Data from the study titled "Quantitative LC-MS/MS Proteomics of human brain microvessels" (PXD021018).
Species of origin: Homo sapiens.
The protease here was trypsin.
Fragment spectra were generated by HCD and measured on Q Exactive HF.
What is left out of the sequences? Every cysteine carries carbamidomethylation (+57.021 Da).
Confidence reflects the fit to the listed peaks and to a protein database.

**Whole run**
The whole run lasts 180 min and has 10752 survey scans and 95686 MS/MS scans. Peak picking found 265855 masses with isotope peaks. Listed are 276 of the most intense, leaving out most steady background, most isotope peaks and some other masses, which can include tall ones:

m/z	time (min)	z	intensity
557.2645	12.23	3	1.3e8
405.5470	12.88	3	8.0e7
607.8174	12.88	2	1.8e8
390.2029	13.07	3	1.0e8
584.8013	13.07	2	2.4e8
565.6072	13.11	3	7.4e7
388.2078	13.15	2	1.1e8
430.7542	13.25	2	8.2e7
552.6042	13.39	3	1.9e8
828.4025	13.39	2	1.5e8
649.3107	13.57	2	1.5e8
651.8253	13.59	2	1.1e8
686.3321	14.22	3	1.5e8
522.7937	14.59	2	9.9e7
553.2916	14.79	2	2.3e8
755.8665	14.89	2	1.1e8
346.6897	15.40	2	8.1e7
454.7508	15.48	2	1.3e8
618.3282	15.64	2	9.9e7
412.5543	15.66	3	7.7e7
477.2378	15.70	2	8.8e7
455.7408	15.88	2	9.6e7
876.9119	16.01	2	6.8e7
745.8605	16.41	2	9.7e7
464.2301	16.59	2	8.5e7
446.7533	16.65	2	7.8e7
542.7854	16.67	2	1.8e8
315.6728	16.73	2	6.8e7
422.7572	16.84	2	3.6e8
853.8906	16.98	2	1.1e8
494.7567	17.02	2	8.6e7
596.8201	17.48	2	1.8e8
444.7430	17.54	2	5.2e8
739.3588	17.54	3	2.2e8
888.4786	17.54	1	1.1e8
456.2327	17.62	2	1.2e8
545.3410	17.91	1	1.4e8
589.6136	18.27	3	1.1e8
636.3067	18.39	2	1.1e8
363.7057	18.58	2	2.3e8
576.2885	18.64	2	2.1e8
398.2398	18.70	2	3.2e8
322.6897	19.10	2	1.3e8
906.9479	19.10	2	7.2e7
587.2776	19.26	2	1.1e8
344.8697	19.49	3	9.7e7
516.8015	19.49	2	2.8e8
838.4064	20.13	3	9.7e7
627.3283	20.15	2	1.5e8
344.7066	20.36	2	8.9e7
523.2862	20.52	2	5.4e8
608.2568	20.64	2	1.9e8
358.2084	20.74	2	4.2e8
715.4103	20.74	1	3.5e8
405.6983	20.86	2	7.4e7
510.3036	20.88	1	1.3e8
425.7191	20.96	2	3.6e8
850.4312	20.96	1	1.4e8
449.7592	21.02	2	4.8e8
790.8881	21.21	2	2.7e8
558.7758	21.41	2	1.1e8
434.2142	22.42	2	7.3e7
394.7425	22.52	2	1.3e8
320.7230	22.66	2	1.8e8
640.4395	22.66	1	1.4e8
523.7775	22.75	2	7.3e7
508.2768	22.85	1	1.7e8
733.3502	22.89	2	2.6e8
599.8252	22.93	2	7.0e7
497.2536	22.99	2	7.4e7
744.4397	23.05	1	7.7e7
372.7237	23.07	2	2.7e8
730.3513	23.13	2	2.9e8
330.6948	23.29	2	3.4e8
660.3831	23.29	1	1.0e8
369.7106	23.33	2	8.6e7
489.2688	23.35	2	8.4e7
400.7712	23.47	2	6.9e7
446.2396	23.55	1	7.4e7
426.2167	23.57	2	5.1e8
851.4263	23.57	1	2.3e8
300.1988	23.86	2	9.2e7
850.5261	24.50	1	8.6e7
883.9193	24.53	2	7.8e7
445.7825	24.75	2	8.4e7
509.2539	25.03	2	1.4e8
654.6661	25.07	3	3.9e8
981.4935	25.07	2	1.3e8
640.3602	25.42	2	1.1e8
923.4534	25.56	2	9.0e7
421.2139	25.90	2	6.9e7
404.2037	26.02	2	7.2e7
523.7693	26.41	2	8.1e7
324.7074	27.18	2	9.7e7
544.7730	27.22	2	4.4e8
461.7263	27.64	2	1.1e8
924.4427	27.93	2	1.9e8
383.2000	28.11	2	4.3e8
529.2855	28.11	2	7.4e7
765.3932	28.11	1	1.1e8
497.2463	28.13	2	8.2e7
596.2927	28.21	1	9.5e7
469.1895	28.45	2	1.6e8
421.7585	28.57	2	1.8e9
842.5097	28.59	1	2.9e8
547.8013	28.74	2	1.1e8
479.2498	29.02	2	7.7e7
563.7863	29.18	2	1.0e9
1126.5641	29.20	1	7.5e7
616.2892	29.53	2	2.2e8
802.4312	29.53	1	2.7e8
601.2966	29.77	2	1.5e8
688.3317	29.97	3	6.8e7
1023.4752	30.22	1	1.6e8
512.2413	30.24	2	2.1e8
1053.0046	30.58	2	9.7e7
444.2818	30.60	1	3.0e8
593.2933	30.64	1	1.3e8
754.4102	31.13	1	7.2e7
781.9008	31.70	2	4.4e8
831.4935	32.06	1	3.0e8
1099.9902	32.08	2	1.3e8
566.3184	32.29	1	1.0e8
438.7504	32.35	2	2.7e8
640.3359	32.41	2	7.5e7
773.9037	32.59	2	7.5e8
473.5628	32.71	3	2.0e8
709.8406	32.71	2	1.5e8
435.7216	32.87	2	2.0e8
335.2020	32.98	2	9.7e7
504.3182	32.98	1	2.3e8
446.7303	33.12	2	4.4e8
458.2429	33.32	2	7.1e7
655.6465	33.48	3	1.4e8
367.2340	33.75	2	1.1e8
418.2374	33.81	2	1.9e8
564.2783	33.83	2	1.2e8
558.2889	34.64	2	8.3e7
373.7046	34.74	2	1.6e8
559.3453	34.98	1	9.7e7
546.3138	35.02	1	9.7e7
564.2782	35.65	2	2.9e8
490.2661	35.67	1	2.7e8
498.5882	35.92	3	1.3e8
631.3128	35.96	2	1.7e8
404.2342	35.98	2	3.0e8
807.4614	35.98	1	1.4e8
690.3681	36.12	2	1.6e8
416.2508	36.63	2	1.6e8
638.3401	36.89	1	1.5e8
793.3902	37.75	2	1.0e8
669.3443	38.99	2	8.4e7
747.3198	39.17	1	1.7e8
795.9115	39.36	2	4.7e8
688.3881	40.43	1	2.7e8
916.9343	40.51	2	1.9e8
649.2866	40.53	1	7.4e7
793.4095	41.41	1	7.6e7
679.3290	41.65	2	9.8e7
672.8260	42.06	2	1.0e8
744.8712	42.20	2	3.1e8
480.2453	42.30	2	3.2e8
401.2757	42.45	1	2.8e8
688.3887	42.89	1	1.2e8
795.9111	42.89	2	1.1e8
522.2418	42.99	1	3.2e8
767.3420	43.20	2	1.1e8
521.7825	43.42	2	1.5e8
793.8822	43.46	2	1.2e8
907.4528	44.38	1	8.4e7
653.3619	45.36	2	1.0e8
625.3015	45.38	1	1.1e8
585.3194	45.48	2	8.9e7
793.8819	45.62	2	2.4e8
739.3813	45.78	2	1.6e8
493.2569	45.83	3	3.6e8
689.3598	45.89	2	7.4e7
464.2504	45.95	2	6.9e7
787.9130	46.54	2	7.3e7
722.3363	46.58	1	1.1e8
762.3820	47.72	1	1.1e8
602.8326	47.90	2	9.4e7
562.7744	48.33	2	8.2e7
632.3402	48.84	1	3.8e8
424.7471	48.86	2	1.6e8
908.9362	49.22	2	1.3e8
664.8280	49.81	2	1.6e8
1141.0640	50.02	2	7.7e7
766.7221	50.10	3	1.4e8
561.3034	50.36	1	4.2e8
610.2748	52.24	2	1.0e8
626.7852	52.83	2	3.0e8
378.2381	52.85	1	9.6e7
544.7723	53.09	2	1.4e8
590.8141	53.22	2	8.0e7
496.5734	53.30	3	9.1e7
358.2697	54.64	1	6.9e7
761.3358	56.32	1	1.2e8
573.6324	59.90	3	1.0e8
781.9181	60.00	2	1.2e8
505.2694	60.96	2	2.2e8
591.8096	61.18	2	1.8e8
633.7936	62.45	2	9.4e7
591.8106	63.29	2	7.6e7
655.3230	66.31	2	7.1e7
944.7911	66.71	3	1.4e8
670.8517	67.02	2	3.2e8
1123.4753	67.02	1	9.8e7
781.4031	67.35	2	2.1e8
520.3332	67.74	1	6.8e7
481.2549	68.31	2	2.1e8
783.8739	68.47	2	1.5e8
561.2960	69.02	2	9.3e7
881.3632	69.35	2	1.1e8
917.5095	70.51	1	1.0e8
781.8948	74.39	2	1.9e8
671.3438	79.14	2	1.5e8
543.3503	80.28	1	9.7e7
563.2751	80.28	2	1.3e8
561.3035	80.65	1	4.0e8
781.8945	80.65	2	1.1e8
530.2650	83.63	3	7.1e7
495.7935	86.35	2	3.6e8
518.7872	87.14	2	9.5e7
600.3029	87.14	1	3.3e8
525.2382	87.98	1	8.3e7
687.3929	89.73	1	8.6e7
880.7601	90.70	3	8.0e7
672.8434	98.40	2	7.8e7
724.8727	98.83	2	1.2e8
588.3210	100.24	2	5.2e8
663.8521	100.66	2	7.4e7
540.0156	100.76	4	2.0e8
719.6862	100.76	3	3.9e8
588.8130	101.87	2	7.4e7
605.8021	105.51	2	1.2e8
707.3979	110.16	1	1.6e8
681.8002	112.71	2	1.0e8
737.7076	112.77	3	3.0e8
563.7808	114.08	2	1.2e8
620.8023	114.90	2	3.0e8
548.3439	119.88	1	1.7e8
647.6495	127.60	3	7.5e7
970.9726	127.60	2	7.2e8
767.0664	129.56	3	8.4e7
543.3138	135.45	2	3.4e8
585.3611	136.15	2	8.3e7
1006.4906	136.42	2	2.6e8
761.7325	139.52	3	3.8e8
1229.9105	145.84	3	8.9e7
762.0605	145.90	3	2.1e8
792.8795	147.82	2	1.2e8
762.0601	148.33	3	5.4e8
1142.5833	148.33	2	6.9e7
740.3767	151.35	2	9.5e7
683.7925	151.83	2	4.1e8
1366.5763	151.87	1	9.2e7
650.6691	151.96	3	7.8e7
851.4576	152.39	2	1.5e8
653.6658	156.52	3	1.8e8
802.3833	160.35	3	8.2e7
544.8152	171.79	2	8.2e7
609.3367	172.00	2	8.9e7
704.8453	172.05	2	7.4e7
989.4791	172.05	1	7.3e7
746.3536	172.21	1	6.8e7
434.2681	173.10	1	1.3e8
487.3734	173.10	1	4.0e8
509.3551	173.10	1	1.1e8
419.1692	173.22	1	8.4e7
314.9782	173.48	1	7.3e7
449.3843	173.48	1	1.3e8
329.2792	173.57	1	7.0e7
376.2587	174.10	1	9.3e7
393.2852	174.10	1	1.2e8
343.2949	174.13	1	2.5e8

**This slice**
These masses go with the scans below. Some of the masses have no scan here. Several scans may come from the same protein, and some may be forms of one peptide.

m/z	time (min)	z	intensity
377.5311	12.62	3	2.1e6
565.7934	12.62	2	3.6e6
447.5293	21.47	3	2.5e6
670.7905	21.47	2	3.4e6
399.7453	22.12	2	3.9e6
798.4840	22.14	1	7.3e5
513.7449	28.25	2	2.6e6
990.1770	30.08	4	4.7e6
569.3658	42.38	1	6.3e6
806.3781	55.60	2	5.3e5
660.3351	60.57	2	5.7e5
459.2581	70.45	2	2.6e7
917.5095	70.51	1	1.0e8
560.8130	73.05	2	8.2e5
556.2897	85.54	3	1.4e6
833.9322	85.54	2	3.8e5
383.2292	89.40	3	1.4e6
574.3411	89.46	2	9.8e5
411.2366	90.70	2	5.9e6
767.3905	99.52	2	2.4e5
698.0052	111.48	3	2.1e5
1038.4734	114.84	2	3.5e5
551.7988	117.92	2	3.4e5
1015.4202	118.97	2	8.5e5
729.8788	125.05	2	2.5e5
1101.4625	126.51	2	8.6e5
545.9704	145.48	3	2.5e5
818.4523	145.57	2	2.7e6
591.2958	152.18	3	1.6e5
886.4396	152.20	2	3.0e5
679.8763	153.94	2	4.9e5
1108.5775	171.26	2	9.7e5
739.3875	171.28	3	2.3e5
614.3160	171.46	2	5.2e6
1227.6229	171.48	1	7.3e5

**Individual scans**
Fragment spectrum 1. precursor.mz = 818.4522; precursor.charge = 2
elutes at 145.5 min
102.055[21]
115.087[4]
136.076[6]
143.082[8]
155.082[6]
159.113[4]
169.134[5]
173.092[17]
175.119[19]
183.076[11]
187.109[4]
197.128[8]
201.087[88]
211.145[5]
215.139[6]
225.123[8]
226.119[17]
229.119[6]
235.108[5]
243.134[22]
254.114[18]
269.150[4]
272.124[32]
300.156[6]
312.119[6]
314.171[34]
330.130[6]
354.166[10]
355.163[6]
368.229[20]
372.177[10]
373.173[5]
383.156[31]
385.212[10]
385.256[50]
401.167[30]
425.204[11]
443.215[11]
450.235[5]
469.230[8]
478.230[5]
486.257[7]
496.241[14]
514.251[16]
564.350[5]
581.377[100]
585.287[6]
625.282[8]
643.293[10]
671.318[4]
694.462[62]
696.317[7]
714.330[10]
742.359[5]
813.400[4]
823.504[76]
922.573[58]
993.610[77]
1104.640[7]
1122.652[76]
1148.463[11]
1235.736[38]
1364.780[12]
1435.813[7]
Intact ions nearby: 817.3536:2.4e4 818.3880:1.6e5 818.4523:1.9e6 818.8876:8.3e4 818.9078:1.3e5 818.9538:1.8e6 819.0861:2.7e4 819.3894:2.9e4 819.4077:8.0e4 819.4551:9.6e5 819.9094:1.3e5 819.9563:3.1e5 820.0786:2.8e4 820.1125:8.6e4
Fragment annotation:
581.377  y5
201.087  b2
993.610  y9
823.504  y7
1122.652  y10
694.462  y6
922.573  y8
385.256  y3
1235.736  y11
314.171  internal-AEL
272.124  b3
383.156  b4-H2O
401.167  b4
243.134  internal-EL
102.055  a1
368.229  y3-NH3
175.119  y1
254.114  b3-H2O
173.092  a2
514.251  b5
496.241  b5-H2O
1364.780  y12
183.076  b2-H2O
443.215  internal-AELE
385.212  internal-AAEL
354.166  internal-ELE-H2O
372.177  internal-ELE
643.293  b6
714.330  b7
197.128  internal-PV
625.282  b6-H2O
143.082  internal-AA
225.123  internal-EL-H2O
486.257  a5
696.317  b7-H2O
1435.813  y13
1104.640  y10-H2O
215.139  internal-EL-CO
300.156  internal-EAV
229.119  internal-VE
564.350  y5-NH3
211.145  internal-LP
169.134  internal-PV-CO
373.173  a4
813.400  b8
115.087  internal-AA-CO
Leading candidate: EAAELEAVELPVPIR [0.99]
From: Band 3 anion transport protein (SLC4A1, P02730)

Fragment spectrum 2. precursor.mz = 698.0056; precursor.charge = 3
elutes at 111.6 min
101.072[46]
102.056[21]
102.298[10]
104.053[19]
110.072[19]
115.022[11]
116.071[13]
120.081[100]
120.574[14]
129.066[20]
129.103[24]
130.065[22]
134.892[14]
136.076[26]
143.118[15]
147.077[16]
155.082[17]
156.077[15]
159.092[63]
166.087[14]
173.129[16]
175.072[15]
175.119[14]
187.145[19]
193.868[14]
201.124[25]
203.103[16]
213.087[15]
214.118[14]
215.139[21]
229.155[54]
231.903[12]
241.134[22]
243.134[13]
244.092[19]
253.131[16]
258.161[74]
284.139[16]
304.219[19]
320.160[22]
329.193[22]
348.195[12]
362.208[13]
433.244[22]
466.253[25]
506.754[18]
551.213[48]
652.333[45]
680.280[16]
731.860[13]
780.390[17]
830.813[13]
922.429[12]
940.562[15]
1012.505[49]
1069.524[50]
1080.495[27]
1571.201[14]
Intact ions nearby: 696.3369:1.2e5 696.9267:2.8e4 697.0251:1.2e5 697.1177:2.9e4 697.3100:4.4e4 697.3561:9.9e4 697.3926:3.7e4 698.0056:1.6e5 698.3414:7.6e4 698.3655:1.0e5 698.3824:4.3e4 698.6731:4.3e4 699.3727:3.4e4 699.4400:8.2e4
Fragment annotation:
258.161  a2
159.092  imm(W)
1069.524  b9
1012.505  b8
101.072  imm(Q)
652.333  y5
1080.495  y10
466.253  y4
102.056  imm(E)
110.072  imm(H)
780.390  y7
253.131  y2
156.077  y1
Leading candidate: WVQLEENLGENGAWGRPH [0.75]
From: Band 3 anion transport protein (SLC4A1, P02730), if the peptide is right

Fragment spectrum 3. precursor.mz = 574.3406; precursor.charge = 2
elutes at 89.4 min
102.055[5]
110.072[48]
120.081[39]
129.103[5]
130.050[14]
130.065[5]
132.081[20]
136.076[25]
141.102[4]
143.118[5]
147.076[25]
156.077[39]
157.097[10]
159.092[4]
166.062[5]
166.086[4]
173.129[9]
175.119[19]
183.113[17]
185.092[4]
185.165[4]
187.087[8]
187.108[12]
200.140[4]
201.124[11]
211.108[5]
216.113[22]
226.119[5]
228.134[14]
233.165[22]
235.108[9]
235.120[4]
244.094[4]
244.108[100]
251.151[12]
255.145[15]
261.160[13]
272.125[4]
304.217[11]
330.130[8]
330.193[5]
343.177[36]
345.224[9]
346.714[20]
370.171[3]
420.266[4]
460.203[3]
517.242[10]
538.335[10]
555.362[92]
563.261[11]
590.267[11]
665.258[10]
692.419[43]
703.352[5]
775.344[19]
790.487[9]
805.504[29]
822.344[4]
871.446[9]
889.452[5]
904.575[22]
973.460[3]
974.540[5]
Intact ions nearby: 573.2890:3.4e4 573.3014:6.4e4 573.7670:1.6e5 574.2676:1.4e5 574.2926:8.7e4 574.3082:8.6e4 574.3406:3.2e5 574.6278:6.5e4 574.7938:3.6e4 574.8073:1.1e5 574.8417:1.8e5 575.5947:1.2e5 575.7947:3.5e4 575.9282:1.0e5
Fragment annotation:
244.108  b2
555.362  y5
110.072  imm(H)
692.419  y6
343.177  b3
805.504  y7
216.113  a2
904.575  y8
346.714  y6 2+
175.119  y1
251.151  internal-IH
538.335  y5-NH3
345.224  y3
235.120  internal-HP
159.092  imm(W)
Leading candidate: GWVIHPLGLR [0.99]
From: Band 3 anion transport protein (SLC4A1, P02730)

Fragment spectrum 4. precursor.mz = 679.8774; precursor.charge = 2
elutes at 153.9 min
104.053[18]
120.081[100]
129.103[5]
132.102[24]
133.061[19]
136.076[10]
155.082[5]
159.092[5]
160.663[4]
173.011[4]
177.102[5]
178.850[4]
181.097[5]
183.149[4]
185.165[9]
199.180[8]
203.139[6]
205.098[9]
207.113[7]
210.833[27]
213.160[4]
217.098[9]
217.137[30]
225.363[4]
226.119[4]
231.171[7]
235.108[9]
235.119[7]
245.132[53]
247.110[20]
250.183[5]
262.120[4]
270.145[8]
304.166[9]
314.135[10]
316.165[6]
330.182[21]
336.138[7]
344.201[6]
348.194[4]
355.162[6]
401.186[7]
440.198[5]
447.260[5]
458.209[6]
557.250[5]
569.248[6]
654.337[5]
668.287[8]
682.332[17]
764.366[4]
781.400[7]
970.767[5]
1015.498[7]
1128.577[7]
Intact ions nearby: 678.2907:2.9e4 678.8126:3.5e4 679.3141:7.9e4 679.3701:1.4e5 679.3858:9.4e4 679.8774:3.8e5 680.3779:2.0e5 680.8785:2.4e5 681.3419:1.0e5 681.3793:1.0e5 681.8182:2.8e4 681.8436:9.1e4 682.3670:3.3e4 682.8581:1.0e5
Fragment annotation:
120.081  imm(F)
132.102  y1
330.182  b3-H2O
682.332  internal-PHNYGL
136.076  imm(Y)
235.108  b2
217.098  b2-H2O
1015.498  b9
207.113  a2
1128.577  b10
231.171  y2
569.248  internal-PHNYG
447.260  b4
348.194  b3
213.160  y2-H2O
Leading candidate: FSLVPHNYGLVL [0.99]
From: Protein Niban 2 (NIBAN2, Q96TA1)

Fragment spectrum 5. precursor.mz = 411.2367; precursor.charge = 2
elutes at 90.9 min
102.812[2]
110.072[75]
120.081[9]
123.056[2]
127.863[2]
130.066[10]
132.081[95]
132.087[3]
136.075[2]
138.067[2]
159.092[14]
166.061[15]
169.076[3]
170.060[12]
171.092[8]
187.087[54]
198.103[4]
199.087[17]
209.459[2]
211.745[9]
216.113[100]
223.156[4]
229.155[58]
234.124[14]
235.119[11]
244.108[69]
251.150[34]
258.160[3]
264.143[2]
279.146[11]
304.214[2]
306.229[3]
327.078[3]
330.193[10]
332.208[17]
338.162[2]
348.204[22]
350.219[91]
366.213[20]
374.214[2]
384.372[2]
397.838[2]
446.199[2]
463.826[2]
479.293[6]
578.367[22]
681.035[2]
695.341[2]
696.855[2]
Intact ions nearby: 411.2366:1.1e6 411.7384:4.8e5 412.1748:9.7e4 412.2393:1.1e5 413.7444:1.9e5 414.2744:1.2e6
Compared with scan 3, the neutral mass is about 326.21 Da lighter. Recurring here: that scan's b2. Moved by the same mass: scan 3's y5 to 229.155 (y2 here), y6 to 366.213 (y3 here), y7 to 479.293 (y4 here), y8 to 578.367 (y5 here).
Fragment annotation:
216.113  a2
350.219  internal-VIH
110.072  imm(H)
244.108  b2
229.155  y2
251.150  internal-IH
348.204  y3-H2O
578.367  y5
366.213  y3
159.092  imm(W)
235.119  internal-HP
479.293  y4
223.156  internal-IH-CO
Leading candidate: GWVIHPL [0.95]
From: Band 3 anion transport protein (SLC4A1, P02730)

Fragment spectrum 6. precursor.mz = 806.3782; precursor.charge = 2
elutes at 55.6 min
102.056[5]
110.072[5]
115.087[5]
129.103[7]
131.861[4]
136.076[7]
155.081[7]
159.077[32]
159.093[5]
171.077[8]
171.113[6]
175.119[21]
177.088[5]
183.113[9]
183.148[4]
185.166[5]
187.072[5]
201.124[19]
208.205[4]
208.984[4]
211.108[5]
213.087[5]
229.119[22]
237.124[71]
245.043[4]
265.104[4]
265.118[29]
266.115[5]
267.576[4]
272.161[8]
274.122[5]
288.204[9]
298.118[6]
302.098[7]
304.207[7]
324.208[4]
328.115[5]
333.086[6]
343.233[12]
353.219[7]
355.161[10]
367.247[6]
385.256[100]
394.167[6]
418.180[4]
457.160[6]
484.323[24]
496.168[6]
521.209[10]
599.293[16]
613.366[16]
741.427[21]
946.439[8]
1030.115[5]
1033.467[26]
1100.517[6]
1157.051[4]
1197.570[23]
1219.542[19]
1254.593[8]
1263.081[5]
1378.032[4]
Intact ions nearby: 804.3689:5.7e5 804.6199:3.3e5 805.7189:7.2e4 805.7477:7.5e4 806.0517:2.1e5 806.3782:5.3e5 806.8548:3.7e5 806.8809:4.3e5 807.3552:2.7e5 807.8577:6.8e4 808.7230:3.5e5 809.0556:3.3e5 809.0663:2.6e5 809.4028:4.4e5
Fragment annotation:
385.256  y3
159.077  internal-EG-CO
484.323  y4
1197.570  y10
229.119  b2
175.119  y1
741.427  y6
201.124  a2
613.366  y5
599.293  y10 2+
288.204  y2
1254.593  y11
155.081  internal-GP
302.098  internal-DEG
1100.517  y9
457.160  internal-PDDE
367.247  y3-H2O
211.108  b2-H2O
328.115  internal-PDD
102.056  imm(E)
187.072  internal-EG
213.087  internal-PD
Leading candidate: LDEGPDDEQEVPLR [0.99]
From: Microtubule-associated protein 1A (MAP1A, P78559)

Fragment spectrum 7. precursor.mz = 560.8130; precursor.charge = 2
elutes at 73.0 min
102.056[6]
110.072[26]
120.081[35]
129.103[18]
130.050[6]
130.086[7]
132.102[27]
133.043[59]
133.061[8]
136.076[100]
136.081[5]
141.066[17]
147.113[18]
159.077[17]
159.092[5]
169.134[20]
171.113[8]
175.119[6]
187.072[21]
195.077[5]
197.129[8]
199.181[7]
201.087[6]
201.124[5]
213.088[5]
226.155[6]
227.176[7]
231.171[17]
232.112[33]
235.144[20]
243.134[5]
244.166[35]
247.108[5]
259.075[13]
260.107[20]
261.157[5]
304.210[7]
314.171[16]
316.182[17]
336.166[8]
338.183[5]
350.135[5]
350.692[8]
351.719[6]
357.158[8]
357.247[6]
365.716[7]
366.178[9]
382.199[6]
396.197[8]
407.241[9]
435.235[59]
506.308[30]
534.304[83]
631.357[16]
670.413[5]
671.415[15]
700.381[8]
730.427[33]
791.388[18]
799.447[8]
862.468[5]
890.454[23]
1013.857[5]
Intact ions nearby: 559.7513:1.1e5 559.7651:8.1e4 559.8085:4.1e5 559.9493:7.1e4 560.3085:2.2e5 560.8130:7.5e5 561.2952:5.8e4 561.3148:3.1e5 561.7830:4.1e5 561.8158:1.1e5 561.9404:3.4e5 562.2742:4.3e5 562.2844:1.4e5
Fragment annotation:
534.304  b5
133.043  imm(C(cam))
435.235  b4
730.427  b7
506.308  a5
132.102  y1
110.072  imm(H)
890.454  b8
169.134  a2
231.171  y2
316.182  b6 2+
631.357  b6
407.241  a4
336.166  internal-PTH
197.129  b2
357.158  internal-PVC
365.716  b7 2+
338.183  internal-THV
Leading candidate: VPTHVPVCVL [0.99]
From: Rab-like protein 6 (RABL6, Q3YEC7)

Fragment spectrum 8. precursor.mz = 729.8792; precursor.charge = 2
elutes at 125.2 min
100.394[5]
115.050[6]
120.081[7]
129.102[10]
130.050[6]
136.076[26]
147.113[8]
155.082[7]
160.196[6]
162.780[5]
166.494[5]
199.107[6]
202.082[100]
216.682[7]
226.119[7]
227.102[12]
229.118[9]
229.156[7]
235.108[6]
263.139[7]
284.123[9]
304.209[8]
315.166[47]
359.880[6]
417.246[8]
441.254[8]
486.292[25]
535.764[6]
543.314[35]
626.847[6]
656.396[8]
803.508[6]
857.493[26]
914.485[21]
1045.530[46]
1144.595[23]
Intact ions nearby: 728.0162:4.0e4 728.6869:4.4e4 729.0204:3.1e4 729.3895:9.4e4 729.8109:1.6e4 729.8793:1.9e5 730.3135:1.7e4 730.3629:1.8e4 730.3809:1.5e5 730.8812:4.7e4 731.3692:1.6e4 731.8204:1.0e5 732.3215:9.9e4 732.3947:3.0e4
Fragment annotation:
202.082  b2
315.166  b3
1045.530  y9
543.314  y5
486.292  y4
1144.595  y10
914.485  y8
227.102  internal-PE
129.102  y1-H2O
284.123  internal-GPE
656.396  y6
147.113  y1
155.082  internal-GP
199.107  internal-PE-CO
Leading candidate: SNLVMEELGPELK [0.99]
From: Protein Niban 2 (NIBAN2, Q96TA1)

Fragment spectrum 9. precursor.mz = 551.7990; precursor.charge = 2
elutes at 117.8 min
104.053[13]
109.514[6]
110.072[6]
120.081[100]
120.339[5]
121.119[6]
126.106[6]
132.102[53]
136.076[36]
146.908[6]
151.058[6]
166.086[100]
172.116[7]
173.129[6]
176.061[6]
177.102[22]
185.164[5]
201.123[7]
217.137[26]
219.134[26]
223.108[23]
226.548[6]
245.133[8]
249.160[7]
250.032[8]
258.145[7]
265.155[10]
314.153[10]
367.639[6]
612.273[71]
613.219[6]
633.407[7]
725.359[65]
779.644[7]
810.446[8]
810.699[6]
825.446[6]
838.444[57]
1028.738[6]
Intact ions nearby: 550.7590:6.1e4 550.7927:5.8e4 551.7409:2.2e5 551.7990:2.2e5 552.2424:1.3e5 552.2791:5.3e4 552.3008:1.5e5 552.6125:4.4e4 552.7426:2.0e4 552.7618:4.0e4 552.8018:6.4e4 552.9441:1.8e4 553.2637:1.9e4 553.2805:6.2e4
Fragment annotation:
166.086  y1
120.081  imm(F)
612.273  b5
725.359  b6
838.444  b7
265.155  y2
810.446  a7
Leading candidate: DRPQDIIVF [0.98]
From: Vacuolar protein sorting-associated protein 45 (VPS45, Q9NRW7)

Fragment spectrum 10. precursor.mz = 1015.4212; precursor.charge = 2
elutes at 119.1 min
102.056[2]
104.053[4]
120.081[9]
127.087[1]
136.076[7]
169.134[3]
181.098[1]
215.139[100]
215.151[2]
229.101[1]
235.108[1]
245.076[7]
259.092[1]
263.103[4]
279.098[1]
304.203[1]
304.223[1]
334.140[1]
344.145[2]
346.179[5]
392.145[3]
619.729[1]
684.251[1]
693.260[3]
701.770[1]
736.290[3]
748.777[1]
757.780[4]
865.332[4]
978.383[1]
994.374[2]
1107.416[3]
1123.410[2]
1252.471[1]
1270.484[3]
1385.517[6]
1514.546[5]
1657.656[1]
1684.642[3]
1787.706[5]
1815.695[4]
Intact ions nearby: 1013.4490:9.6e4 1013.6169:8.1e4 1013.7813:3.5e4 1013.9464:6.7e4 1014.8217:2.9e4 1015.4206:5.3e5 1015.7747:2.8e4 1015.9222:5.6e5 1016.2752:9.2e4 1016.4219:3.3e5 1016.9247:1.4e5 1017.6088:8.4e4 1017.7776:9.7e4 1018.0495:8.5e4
Fragment annotation:
215.139  y2
120.081  imm(F)
136.076  imm(Y)
245.076  internal-DE
1385.517  b11
346.179  y3
1787.706  a15
1514.546  b12
263.103  b2
1815.695  b15
757.780  b12 2+
104.053  imm(M)
693.260  b11 2+
1684.642  b14
1270.484  b10
392.145  b3
1107.416  b9
344.145  internal-DEV
102.056  imm(E)
279.098  internal-YD
1252.471  b10-H2O
229.101  internal-MP
259.092  internal-EE
235.108  a2
978.383  b8
684.251  b11-H2O 2+
748.777  b12-H2O 2+
Leading candidate: FDEEEGRDEYDEVAMPV [0.99]
From: Band 3 anion transport protein (SLC4A1, P02730)

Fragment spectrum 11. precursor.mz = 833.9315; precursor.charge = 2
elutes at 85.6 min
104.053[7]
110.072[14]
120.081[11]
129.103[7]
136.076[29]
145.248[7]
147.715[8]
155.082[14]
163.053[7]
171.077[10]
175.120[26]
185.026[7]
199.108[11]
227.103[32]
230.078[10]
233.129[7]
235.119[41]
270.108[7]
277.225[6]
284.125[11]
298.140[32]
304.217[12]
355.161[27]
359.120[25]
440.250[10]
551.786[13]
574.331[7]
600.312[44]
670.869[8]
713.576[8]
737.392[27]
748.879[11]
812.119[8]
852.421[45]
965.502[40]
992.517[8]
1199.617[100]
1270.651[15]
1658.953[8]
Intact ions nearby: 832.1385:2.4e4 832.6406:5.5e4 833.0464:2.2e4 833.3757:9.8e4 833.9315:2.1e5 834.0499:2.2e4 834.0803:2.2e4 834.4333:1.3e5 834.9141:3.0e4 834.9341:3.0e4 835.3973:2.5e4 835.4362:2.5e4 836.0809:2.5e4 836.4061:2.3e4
Fragment annotation:
1199.617  y10
852.421  y7
600.312  y10 2+
235.119  internal-PH
965.502  y8
298.140  internal-PEA
227.103  internal-PE
136.076  imm(Y)
737.392  y6
355.161  internal-GPEA
175.120  y1
1270.651  y11
110.072  imm(H)
155.082  internal-GP
551.786  y9 2+
284.125  internal-GPE
748.879  y13 2+
199.108  internal-PE-CO
574.331  y5
Leading candidate: LGPEAPHIDYTQLGR [0.99]
From: Band 3 anion transport protein (SLC4A1, P02730)

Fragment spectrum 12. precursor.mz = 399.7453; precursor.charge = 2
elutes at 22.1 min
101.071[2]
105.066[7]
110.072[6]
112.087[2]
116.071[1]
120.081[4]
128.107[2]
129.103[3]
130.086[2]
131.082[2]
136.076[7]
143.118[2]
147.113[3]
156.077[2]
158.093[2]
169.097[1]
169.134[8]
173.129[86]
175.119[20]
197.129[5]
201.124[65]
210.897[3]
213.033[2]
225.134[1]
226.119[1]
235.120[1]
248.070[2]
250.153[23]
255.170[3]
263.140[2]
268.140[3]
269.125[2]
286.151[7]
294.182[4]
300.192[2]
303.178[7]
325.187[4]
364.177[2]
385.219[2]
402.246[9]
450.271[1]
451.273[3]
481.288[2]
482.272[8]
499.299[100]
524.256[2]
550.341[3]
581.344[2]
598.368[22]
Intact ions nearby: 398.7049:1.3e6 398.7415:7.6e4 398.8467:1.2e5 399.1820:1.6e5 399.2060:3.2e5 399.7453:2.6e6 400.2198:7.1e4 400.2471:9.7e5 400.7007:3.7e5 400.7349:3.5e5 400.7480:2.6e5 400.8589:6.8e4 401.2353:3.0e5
Fragment annotation:
499.299  y4
173.129  a2
201.124  b2
250.153  y4 2+
598.368  y5
175.119  y1
402.246  y3
482.272  y4-NH3
169.134  internal-VP-CO
286.151  y2-NH3
303.178  y2
197.129  internal-VP
325.187  internal-PVQ
300.192  b3
158.093  y1-NH3
101.071  imm(Q)
581.344  y5-NH3
112.087  imm(R-NH3)
385.219  y3-NH3
481.288  y4-H2O
Leading candidate: SLVPVQR [0.99]
From: Band 3 anion transport protein (SLC4A1, P02730)

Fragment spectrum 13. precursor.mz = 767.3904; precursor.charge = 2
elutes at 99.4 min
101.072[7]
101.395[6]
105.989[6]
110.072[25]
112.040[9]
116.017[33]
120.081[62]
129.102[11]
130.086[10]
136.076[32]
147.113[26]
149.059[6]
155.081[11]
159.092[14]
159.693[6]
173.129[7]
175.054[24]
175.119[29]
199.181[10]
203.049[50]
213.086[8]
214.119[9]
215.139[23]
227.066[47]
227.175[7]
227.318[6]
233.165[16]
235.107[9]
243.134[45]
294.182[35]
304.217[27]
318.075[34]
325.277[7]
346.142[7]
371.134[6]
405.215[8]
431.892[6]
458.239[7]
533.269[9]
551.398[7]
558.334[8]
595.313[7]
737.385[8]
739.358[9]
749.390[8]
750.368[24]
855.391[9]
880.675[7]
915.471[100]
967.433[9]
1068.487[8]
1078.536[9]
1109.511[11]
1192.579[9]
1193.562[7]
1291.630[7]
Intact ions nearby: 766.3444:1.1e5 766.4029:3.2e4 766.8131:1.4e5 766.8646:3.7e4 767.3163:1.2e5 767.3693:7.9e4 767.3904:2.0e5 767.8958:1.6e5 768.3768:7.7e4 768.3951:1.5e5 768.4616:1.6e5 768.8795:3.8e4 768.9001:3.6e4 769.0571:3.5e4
Fragment annotation:
915.471  y8
243.134  b2
136.076  imm(Y)
175.119  y1
215.139  a2
1192.579  y10
1078.536  y9
558.334  y5
458.239  y8 2+
Leading candidate: LEVNYPMENGIVR [0.99]
From: Actin-related protein 2 (ACTR2, P61160)

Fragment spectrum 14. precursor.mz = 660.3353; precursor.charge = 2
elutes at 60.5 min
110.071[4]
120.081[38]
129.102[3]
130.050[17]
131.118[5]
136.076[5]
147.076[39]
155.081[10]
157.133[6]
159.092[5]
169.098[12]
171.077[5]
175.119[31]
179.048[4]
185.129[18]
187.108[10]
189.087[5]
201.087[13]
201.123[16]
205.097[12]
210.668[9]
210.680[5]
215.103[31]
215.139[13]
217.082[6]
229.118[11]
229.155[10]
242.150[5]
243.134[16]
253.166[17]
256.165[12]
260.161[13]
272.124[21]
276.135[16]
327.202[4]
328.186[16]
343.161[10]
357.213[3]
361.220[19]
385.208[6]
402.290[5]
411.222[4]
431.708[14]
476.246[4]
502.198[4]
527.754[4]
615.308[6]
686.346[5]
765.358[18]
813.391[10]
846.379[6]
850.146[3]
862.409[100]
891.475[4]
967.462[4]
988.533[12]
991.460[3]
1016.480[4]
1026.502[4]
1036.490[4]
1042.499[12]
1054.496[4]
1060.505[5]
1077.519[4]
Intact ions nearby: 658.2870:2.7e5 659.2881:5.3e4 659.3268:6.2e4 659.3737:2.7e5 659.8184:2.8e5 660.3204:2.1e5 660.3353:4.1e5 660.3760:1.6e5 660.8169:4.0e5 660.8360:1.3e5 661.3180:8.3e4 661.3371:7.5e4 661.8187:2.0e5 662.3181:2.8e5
Fragment annotation:
147.076  y1
130.050  y1-NH3
243.134  y2-NH3
260.161  y2
1042.499  b9-H2O
846.379  b7
615.308  b5
1060.505  b9
686.346  b6
242.150  y2-H2O
Leading candidate: RSIEEACLTLQ [0.99]
From: Microtubule-associated protein 1A (MAP1A, P78559)

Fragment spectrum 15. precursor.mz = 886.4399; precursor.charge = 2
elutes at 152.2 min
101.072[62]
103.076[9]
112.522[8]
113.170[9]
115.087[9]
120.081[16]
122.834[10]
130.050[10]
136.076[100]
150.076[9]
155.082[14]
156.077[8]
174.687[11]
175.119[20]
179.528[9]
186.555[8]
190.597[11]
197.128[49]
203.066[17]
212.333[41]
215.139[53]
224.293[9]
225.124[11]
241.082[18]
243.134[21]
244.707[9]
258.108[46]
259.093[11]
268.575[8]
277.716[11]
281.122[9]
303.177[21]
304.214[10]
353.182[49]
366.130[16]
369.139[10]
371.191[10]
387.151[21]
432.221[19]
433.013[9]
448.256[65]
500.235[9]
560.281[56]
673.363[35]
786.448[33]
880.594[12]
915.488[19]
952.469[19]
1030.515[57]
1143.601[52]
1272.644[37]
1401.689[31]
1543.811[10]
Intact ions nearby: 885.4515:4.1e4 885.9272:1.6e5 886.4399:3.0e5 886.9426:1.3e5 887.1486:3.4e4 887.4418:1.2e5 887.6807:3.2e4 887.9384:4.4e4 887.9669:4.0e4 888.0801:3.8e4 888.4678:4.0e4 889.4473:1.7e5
Fragment annotation:
101.072  imm(Q)
1030.515  y8
560.281  y4
215.139  a2
1143.601  y9
353.182  b3-H2O
258.108  internal-QE
1272.644  y10
673.363  y5
786.448  y6
1401.689  y11
243.134  b2
303.177  y2
387.151  internal-QEE
175.119  y1
915.488  y7
432.221  y3
241.082  internal-EE-H2O
225.124  b2-H2O
259.093  internal-EE
369.139  internal-QEE-H2O
371.191  b3
500.235  b4
Leading candidate: EIQEEIDELLQEQR [0.99]
From: Amyloid beta precursor like protein 2 (APLP2, Q06481)

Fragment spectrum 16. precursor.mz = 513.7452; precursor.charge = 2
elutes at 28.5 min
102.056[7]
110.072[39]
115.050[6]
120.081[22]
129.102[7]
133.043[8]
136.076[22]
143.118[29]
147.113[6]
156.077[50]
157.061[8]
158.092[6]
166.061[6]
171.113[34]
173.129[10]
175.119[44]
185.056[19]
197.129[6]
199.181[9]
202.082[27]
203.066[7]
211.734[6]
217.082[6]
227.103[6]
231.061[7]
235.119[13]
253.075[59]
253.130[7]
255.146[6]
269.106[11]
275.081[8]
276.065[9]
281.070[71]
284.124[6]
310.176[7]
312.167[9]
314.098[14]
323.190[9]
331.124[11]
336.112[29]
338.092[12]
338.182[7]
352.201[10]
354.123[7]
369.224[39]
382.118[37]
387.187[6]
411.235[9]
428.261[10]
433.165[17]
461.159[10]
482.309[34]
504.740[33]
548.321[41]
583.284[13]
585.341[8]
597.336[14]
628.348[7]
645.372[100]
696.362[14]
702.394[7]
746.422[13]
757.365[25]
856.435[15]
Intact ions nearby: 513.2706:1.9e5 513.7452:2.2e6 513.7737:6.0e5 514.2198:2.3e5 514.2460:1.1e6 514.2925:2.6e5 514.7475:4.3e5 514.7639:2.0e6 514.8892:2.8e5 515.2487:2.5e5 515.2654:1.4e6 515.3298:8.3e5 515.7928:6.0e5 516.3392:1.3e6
Fragment annotation:
156.077  y1
110.072  imm(H)
504.740  p-H2O 2+
202.082  b2
185.056  b2-NH3
696.362  y7
314.098  b3-NH3
583.284  y6
331.124  b3
411.235  y4
312.167  y3
102.056  imm(E)
255.146  y2
Leading candidate: SNELGDVGVH [0.99]
From: Ribonuclease inhibitor (RNH1, P13489)

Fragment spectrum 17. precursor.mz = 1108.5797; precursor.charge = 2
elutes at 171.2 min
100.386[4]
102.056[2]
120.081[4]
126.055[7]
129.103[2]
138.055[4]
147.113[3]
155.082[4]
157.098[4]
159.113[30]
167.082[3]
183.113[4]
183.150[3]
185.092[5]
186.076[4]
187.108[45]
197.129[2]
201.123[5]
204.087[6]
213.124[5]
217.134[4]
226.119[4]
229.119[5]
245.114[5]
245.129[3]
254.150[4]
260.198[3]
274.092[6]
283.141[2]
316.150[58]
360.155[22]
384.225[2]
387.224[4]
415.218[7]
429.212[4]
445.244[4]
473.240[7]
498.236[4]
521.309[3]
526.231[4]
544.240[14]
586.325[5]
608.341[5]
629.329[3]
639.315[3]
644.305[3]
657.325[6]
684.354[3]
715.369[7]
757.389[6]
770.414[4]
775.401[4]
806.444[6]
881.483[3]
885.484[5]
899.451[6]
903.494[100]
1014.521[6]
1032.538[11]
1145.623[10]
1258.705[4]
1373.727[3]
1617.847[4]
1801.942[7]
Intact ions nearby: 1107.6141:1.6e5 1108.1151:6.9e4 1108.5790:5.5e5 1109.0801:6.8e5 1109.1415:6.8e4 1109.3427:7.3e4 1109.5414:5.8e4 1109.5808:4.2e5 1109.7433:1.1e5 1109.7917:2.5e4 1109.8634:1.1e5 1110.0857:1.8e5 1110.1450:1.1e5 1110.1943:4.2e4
Fragment annotation:
903.494  y9
316.150  b3
360.155  internal-PFD
544.240  internal-PSPFD
1032.538  y10
1145.623  y11
473.240  internal-PFDL
415.218  b4
715.369  internal-PFDLLE
1801.942  y17
806.444  y8
1014.521  y10-H2O
657.325  internal-PSPFDL
185.092  internal-PS
201.123  b2
885.484  y9-H2O
608.341  y6
229.119  internal-DL
586.325  internal-PFDLL
183.113  b2-H2O
429.212  internal-PSPF
1258.705  y12
1617.847  y15
157.098  internal-PS-CO
120.081  imm(F)
387.224  a4
217.134  internal-PF-CO
245.129  internal-PF
521.309  y5
147.113  y1
1373.727  y13
167.082  internal-PS-H2O
260.198  y2
129.103  y1-H2O
102.056  imm(E)
197.129  internal-VP
Leading candidate: TVDVPSPFDLLEPPTSGGFLK [0.99]
From: Microtubule-associated protein 1A (MAP1A, P78559)

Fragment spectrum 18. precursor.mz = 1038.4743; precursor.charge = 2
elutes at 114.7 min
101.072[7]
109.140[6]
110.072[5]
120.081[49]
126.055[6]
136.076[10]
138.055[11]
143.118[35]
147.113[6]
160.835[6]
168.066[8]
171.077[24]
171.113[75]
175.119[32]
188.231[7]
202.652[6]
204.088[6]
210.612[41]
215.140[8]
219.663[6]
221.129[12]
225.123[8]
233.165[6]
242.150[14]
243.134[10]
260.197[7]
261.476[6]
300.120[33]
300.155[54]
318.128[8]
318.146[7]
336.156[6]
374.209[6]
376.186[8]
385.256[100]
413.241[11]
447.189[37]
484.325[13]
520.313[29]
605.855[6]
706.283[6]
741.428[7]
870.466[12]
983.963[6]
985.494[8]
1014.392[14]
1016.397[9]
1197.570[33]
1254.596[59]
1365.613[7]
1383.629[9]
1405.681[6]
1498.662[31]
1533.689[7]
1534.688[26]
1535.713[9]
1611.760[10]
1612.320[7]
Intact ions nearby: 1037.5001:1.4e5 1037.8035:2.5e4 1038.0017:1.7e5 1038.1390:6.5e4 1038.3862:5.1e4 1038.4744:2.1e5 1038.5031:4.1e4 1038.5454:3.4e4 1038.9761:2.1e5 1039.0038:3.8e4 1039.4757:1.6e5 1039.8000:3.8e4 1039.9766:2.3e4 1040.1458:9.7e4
Relative to scan 6, this peptide measures about 464.19 Da heavier. The peaks in common include scan 6's y1, y3, y4, y6, y10 and y11.
Fragment annotation:
385.256  y3
1254.596  y11
120.081  imm(F)
447.189  b4-H2O
300.120  b3-H2O
1197.570  y10
175.119  y1
1498.662  y13
484.325  y4
870.466  y7
1611.760  y14
1383.629  y12
318.128  b3
376.186  internal-FLD
985.494  y8
101.072  imm(Q)
1365.613  y12-H2O
318.146  internal-STF-H2O
741.428  y6
336.156  internal-STF
Leading candidate: ESTFLDEGPDDEQEVPLR [0.99]
From: Microtubule-associated protein 1A (MAP1A, P78559)

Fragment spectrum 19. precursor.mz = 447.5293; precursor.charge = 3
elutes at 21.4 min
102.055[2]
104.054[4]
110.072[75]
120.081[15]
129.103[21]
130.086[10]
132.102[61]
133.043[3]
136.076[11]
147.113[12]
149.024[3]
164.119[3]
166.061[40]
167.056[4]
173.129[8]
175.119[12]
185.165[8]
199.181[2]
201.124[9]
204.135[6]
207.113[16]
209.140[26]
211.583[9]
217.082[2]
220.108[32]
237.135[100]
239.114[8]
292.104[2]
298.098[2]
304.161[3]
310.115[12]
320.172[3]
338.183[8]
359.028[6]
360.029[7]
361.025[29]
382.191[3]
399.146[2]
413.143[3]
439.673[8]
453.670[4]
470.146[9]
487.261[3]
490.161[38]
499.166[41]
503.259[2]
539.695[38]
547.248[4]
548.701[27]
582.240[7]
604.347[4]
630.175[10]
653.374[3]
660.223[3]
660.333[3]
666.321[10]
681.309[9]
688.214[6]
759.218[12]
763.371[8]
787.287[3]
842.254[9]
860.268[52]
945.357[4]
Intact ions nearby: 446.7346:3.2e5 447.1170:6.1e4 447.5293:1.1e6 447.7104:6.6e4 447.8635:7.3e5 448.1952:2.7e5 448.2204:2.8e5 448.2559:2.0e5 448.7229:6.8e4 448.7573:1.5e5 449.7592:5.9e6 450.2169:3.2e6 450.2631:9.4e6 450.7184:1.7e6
Fragment annotation:
237.135  b2
110.072  imm(H)
132.102  y1
539.695  b9-H2O 2+
548.701  b9 2+
209.140  a2
310.115  internal-HGD
470.146  internal-CHGD
338.183  b3
453.670  b7-H2O 2+
133.043  imm(C(cam))
320.172  b3-H2O
787.287  b6
102.055  imm(E)
Leading candidate: VHTECCHGDLL [0.98]
From: Albumin (ALB, P02768)

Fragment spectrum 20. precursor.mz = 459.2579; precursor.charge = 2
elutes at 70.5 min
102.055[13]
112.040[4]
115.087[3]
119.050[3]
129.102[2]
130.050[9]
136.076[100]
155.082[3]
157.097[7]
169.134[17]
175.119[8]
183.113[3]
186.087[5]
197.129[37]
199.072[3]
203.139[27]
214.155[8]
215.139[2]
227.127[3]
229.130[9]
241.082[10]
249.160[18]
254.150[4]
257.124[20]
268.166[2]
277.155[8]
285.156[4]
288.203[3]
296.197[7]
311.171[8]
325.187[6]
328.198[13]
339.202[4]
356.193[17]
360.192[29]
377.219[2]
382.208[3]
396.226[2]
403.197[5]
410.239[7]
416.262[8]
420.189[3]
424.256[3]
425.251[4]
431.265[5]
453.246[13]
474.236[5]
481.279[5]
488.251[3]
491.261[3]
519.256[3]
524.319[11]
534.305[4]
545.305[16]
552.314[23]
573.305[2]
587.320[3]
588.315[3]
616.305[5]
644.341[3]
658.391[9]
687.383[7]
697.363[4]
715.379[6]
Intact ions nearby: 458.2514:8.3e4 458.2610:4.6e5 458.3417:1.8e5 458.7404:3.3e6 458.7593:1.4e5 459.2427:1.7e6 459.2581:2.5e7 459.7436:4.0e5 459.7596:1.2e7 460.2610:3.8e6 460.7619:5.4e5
Fragment annotation:
136.076  imm(Y)
360.192  internal-PVY
203.139  y2
552.314  b7
257.124  internal-GAGA
356.193  b5
453.246  b6
328.198  a5
524.319  a7
687.383  a8
157.097  b2
715.379  b8
325.187  internal-GAPV
186.087  internal-GAG
534.305  b7-H2O
425.251  a6
285.156  b4
697.363  b8-H2O
268.166  internal-APV
129.102  a2
Leading candidate: VGAGAPVYLA [0.99]
From: Histone H2A type 1-B/E (H2AC4, P04908) (or a close relative)

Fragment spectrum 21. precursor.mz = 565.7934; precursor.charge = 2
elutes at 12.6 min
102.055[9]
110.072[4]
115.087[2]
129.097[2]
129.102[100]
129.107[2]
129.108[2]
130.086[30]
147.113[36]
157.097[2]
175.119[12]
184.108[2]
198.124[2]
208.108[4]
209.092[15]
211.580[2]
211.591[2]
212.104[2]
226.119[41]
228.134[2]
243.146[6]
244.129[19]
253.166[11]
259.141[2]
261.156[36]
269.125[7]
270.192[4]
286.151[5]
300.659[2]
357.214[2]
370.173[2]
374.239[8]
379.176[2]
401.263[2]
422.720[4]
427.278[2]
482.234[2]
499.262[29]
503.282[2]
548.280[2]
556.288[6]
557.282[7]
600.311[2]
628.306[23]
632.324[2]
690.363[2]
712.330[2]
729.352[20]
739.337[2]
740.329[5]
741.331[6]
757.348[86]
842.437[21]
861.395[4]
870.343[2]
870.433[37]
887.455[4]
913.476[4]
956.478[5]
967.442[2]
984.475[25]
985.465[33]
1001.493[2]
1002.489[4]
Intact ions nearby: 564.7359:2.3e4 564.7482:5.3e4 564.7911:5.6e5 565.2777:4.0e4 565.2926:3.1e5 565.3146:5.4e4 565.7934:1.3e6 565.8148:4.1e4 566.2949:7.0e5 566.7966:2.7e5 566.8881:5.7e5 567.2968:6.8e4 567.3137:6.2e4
Fragment annotation:
129.102  y1-H2O
757.348  b6
870.433  b7
147.113  y1
261.156  y2
130.086  y1-NH3
499.262  b4
984.475  b8
628.306  b5
842.437  a7
729.352  a6
244.129  y2-NH3
253.166  b2-NH3
102.055  imm(E)
374.239  y3
557.282  p-NH3 2+
243.146  y2-H2O
956.478  a8
270.192  b2
861.395  y7
600.311  a5
357.214  y3-NH3
379.176  b6 2+
739.337  b6-H2O
632.324  y5
228.134  internal-LN
967.442  b8-NH3
503.282  y4
482.234  b4-NH3
370.173  b6-H2O 2+
Leading candidate: IRNDEELNK [0.99]
From: Histone H2A type 1-B/E (H2AC4, P04908) (or a close relative)

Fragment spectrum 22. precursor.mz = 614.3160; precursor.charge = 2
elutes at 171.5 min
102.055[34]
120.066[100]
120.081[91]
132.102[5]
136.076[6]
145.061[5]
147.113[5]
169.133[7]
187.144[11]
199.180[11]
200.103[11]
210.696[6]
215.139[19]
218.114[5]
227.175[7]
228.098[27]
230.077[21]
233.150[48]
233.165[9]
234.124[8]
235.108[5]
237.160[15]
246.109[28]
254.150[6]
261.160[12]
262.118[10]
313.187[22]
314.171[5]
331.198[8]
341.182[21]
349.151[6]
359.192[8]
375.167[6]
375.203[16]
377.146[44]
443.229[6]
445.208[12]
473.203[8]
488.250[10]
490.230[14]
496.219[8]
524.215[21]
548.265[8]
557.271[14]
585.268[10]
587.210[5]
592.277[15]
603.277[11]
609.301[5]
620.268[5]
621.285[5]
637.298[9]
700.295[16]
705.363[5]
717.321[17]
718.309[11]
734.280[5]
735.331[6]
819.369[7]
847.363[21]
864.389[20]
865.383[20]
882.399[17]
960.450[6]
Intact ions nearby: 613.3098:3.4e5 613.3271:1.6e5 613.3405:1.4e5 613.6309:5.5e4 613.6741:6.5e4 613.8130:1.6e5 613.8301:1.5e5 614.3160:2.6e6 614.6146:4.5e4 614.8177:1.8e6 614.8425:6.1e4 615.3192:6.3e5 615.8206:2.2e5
Fragment annotation:
120.066  y1
120.081  imm(F)
233.150  y2
377.146  internal-FDN
102.055  y1-H2O
246.109  b3
228.098  b3-H2O
341.182  b4-H2O
524.215  internal-FDNF
230.077  internal-DN
865.383  b8-NH3
864.389  b8-H2O
215.139  y2-H2O
882.399  b8
717.321  b7-H2O
375.203  internal-NFL
490.230  internal-IFDN
261.160  internal-IF
718.309  b7-NH3
199.180  internal-LI-CO
603.277  b6-H2O
488.250  b5-H2O
262.118  internal-NF
233.165  internal-IF-CO
331.198  a4
359.192  b4
234.124  internal-NF-CO
227.175  internal-LI
735.331  b7
621.285  b6
218.114  a3
145.061  b2
Leading candidate: SGTIFDNFLIT [0.99]
From: Calreticulin (CALR, P27797) (or a close relative)

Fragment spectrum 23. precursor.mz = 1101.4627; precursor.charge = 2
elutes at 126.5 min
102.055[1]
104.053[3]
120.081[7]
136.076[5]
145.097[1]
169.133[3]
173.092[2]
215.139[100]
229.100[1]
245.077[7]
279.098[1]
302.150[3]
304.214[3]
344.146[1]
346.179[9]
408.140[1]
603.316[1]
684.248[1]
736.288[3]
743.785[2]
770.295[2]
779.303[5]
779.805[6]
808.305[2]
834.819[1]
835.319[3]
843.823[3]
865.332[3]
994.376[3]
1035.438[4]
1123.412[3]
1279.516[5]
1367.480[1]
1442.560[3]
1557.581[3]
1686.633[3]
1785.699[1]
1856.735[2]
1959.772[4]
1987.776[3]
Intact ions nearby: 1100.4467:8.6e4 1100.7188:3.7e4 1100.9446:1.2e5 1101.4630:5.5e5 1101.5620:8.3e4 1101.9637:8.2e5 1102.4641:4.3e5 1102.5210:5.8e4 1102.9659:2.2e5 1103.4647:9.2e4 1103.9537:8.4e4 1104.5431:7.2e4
Compared with scan 10, the neutral mass is about 172.08 Da heavier. The peaks in common include that scan's y2 and y3. Shifted by that mass, divided by the ion's charge: scan 10's b9 to 1279.516 (b11 here), b10 to 1442.560 (b12 here), b11 to 1557.581 (b13 here), b11 2+ to 779.303 (b13 2+ here), b12 to 1686.633 (b14 here).
Fragment annotation:
215.139  y2
346.179  y3
120.081  imm(F)
245.077  internal-DE
779.805  b13 2+ 13C
136.076  imm(Y)
779.303  b13 2+
1279.516  b11
1035.438  b9
1686.633  b14
843.823  b14 2+
1442.560  b12
1557.581  b13
835.319  b14-NH3 2+
302.150  b3-H2O
1987.776  b17
104.053  imm(M)
1856.735  b16
770.295  b13-H2O 2+
173.092  b2
279.098  internal-YD
1785.699  b15
834.819  b14-H2O 2+
344.146  internal-DEV
145.097  a2
408.140  internal-DEY
102.055  imm(E)
229.100  internal-MP
Leading candidate: ATFDEEEGRDEYDEVAMPV [0.99]
From: Band 3 anion transport protein (SLC4A1, P02730)

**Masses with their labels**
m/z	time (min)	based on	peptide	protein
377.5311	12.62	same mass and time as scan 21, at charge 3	IRNDEELNK	H2AC4 (or a close relative)
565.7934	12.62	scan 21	IRNDEELNK	H2AC4 (or a close relative)
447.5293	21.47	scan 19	VHTECCHGDLL	ALB
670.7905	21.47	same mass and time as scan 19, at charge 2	VHTECCHGDLL	ALB
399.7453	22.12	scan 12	SLVPVQR	SLC4A1
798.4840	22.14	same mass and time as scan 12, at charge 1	SLVPVQR	SLC4A1
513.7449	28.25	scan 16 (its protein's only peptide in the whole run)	SNELGDVGVH	RNH1 (rests on one peptide)
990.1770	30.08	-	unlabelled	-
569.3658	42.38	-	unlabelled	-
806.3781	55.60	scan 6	LDEGPDDEQEVPLR	MAP1A
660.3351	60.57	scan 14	RSIEEACLTLQ	MAP1A
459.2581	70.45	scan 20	VGAGAPVYLA	H2AC4 (or a close relative)
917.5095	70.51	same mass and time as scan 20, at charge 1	VGAGAPVYLA	H2AC4 (or a close relative)
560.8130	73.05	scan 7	VPTHVPVCVL	RABL6
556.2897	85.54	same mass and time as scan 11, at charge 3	LGPEAPHIDYTQLGR	SLC4A1
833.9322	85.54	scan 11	LGPEAPHIDYTQLGR	SLC4A1
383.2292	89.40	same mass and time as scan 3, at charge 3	GWVIHPLGLR	SLC4A1
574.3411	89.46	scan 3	GWVIHPLGLR	SLC4A1
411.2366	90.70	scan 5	GWVIHPL	SLC4A1
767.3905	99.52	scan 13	LEVNYPMENGIVR	ACTR2
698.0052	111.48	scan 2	WVQLEENLGENGAWGRPH (uncertain)	SLC4A1, if the peptide is right
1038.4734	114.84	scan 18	ESTFLDEGPDDEQEVPLR	MAP1A
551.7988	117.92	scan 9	DRPQDIIVF	VPS45
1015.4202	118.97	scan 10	FDEEEGRDEYDEVAMPV	SLC4A1
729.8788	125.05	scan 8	SNLVMEELGPELK	NIBAN2
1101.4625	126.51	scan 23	ATFDEEEGRDEYDEVAMPV	SLC4A1
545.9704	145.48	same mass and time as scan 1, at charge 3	EAAELEAVELPVPIR	SLC4A1
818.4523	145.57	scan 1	EAAELEAVELPVPIR	SLC4A1
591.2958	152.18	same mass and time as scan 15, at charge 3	EIQEEIDELLQEQR	APLP2
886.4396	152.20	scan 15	EIQEEIDELLQEQR	APLP2
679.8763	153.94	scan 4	FSLVPHNYGLVL	NIBAN2
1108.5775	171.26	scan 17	TVDVPSPFDLLEPPTSGGFLK	MAP1A
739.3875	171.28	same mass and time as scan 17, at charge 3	TVDVPSPFDLLEPPTSGGFLK	MAP1A
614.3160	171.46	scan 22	SGTIFDNFLIT	CALR (or a close relative)
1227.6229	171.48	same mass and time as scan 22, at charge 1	SGTIFDNFLIT	CALR (or a close relative)

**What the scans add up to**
- Scans 1, 3, 5, 10, 11, 12 and 23: 7 peptides of Band 3 anion transport protein (SLC4A1, P02730). These scans cover residues 249-263, 269-283, 334-340, 647-656 and 893-911 of its 911 residues. Scan 2 may belong here too.
- Scans 4 and 8: 2 peptides of Protein Niban 2 (NIBAN2, Q96TA1). These scans cover residues 89-100 and 238-250 of its 746 residues.
- Scans 6, 14, 17 and 18: 4 peptides of Microtubule-associated protein 1A (MAP1A, P78559). These scans cover residues 14-34, 154-164 and 1726-1743 of its 2803 residues.
- Scans 20 and 21: 2 peptides of Histone H2A type 1-B/E (H2AC4, P04908). These scans cover residues 44-53 and 88-96 of its 130 residues. Each could also come from a close relative.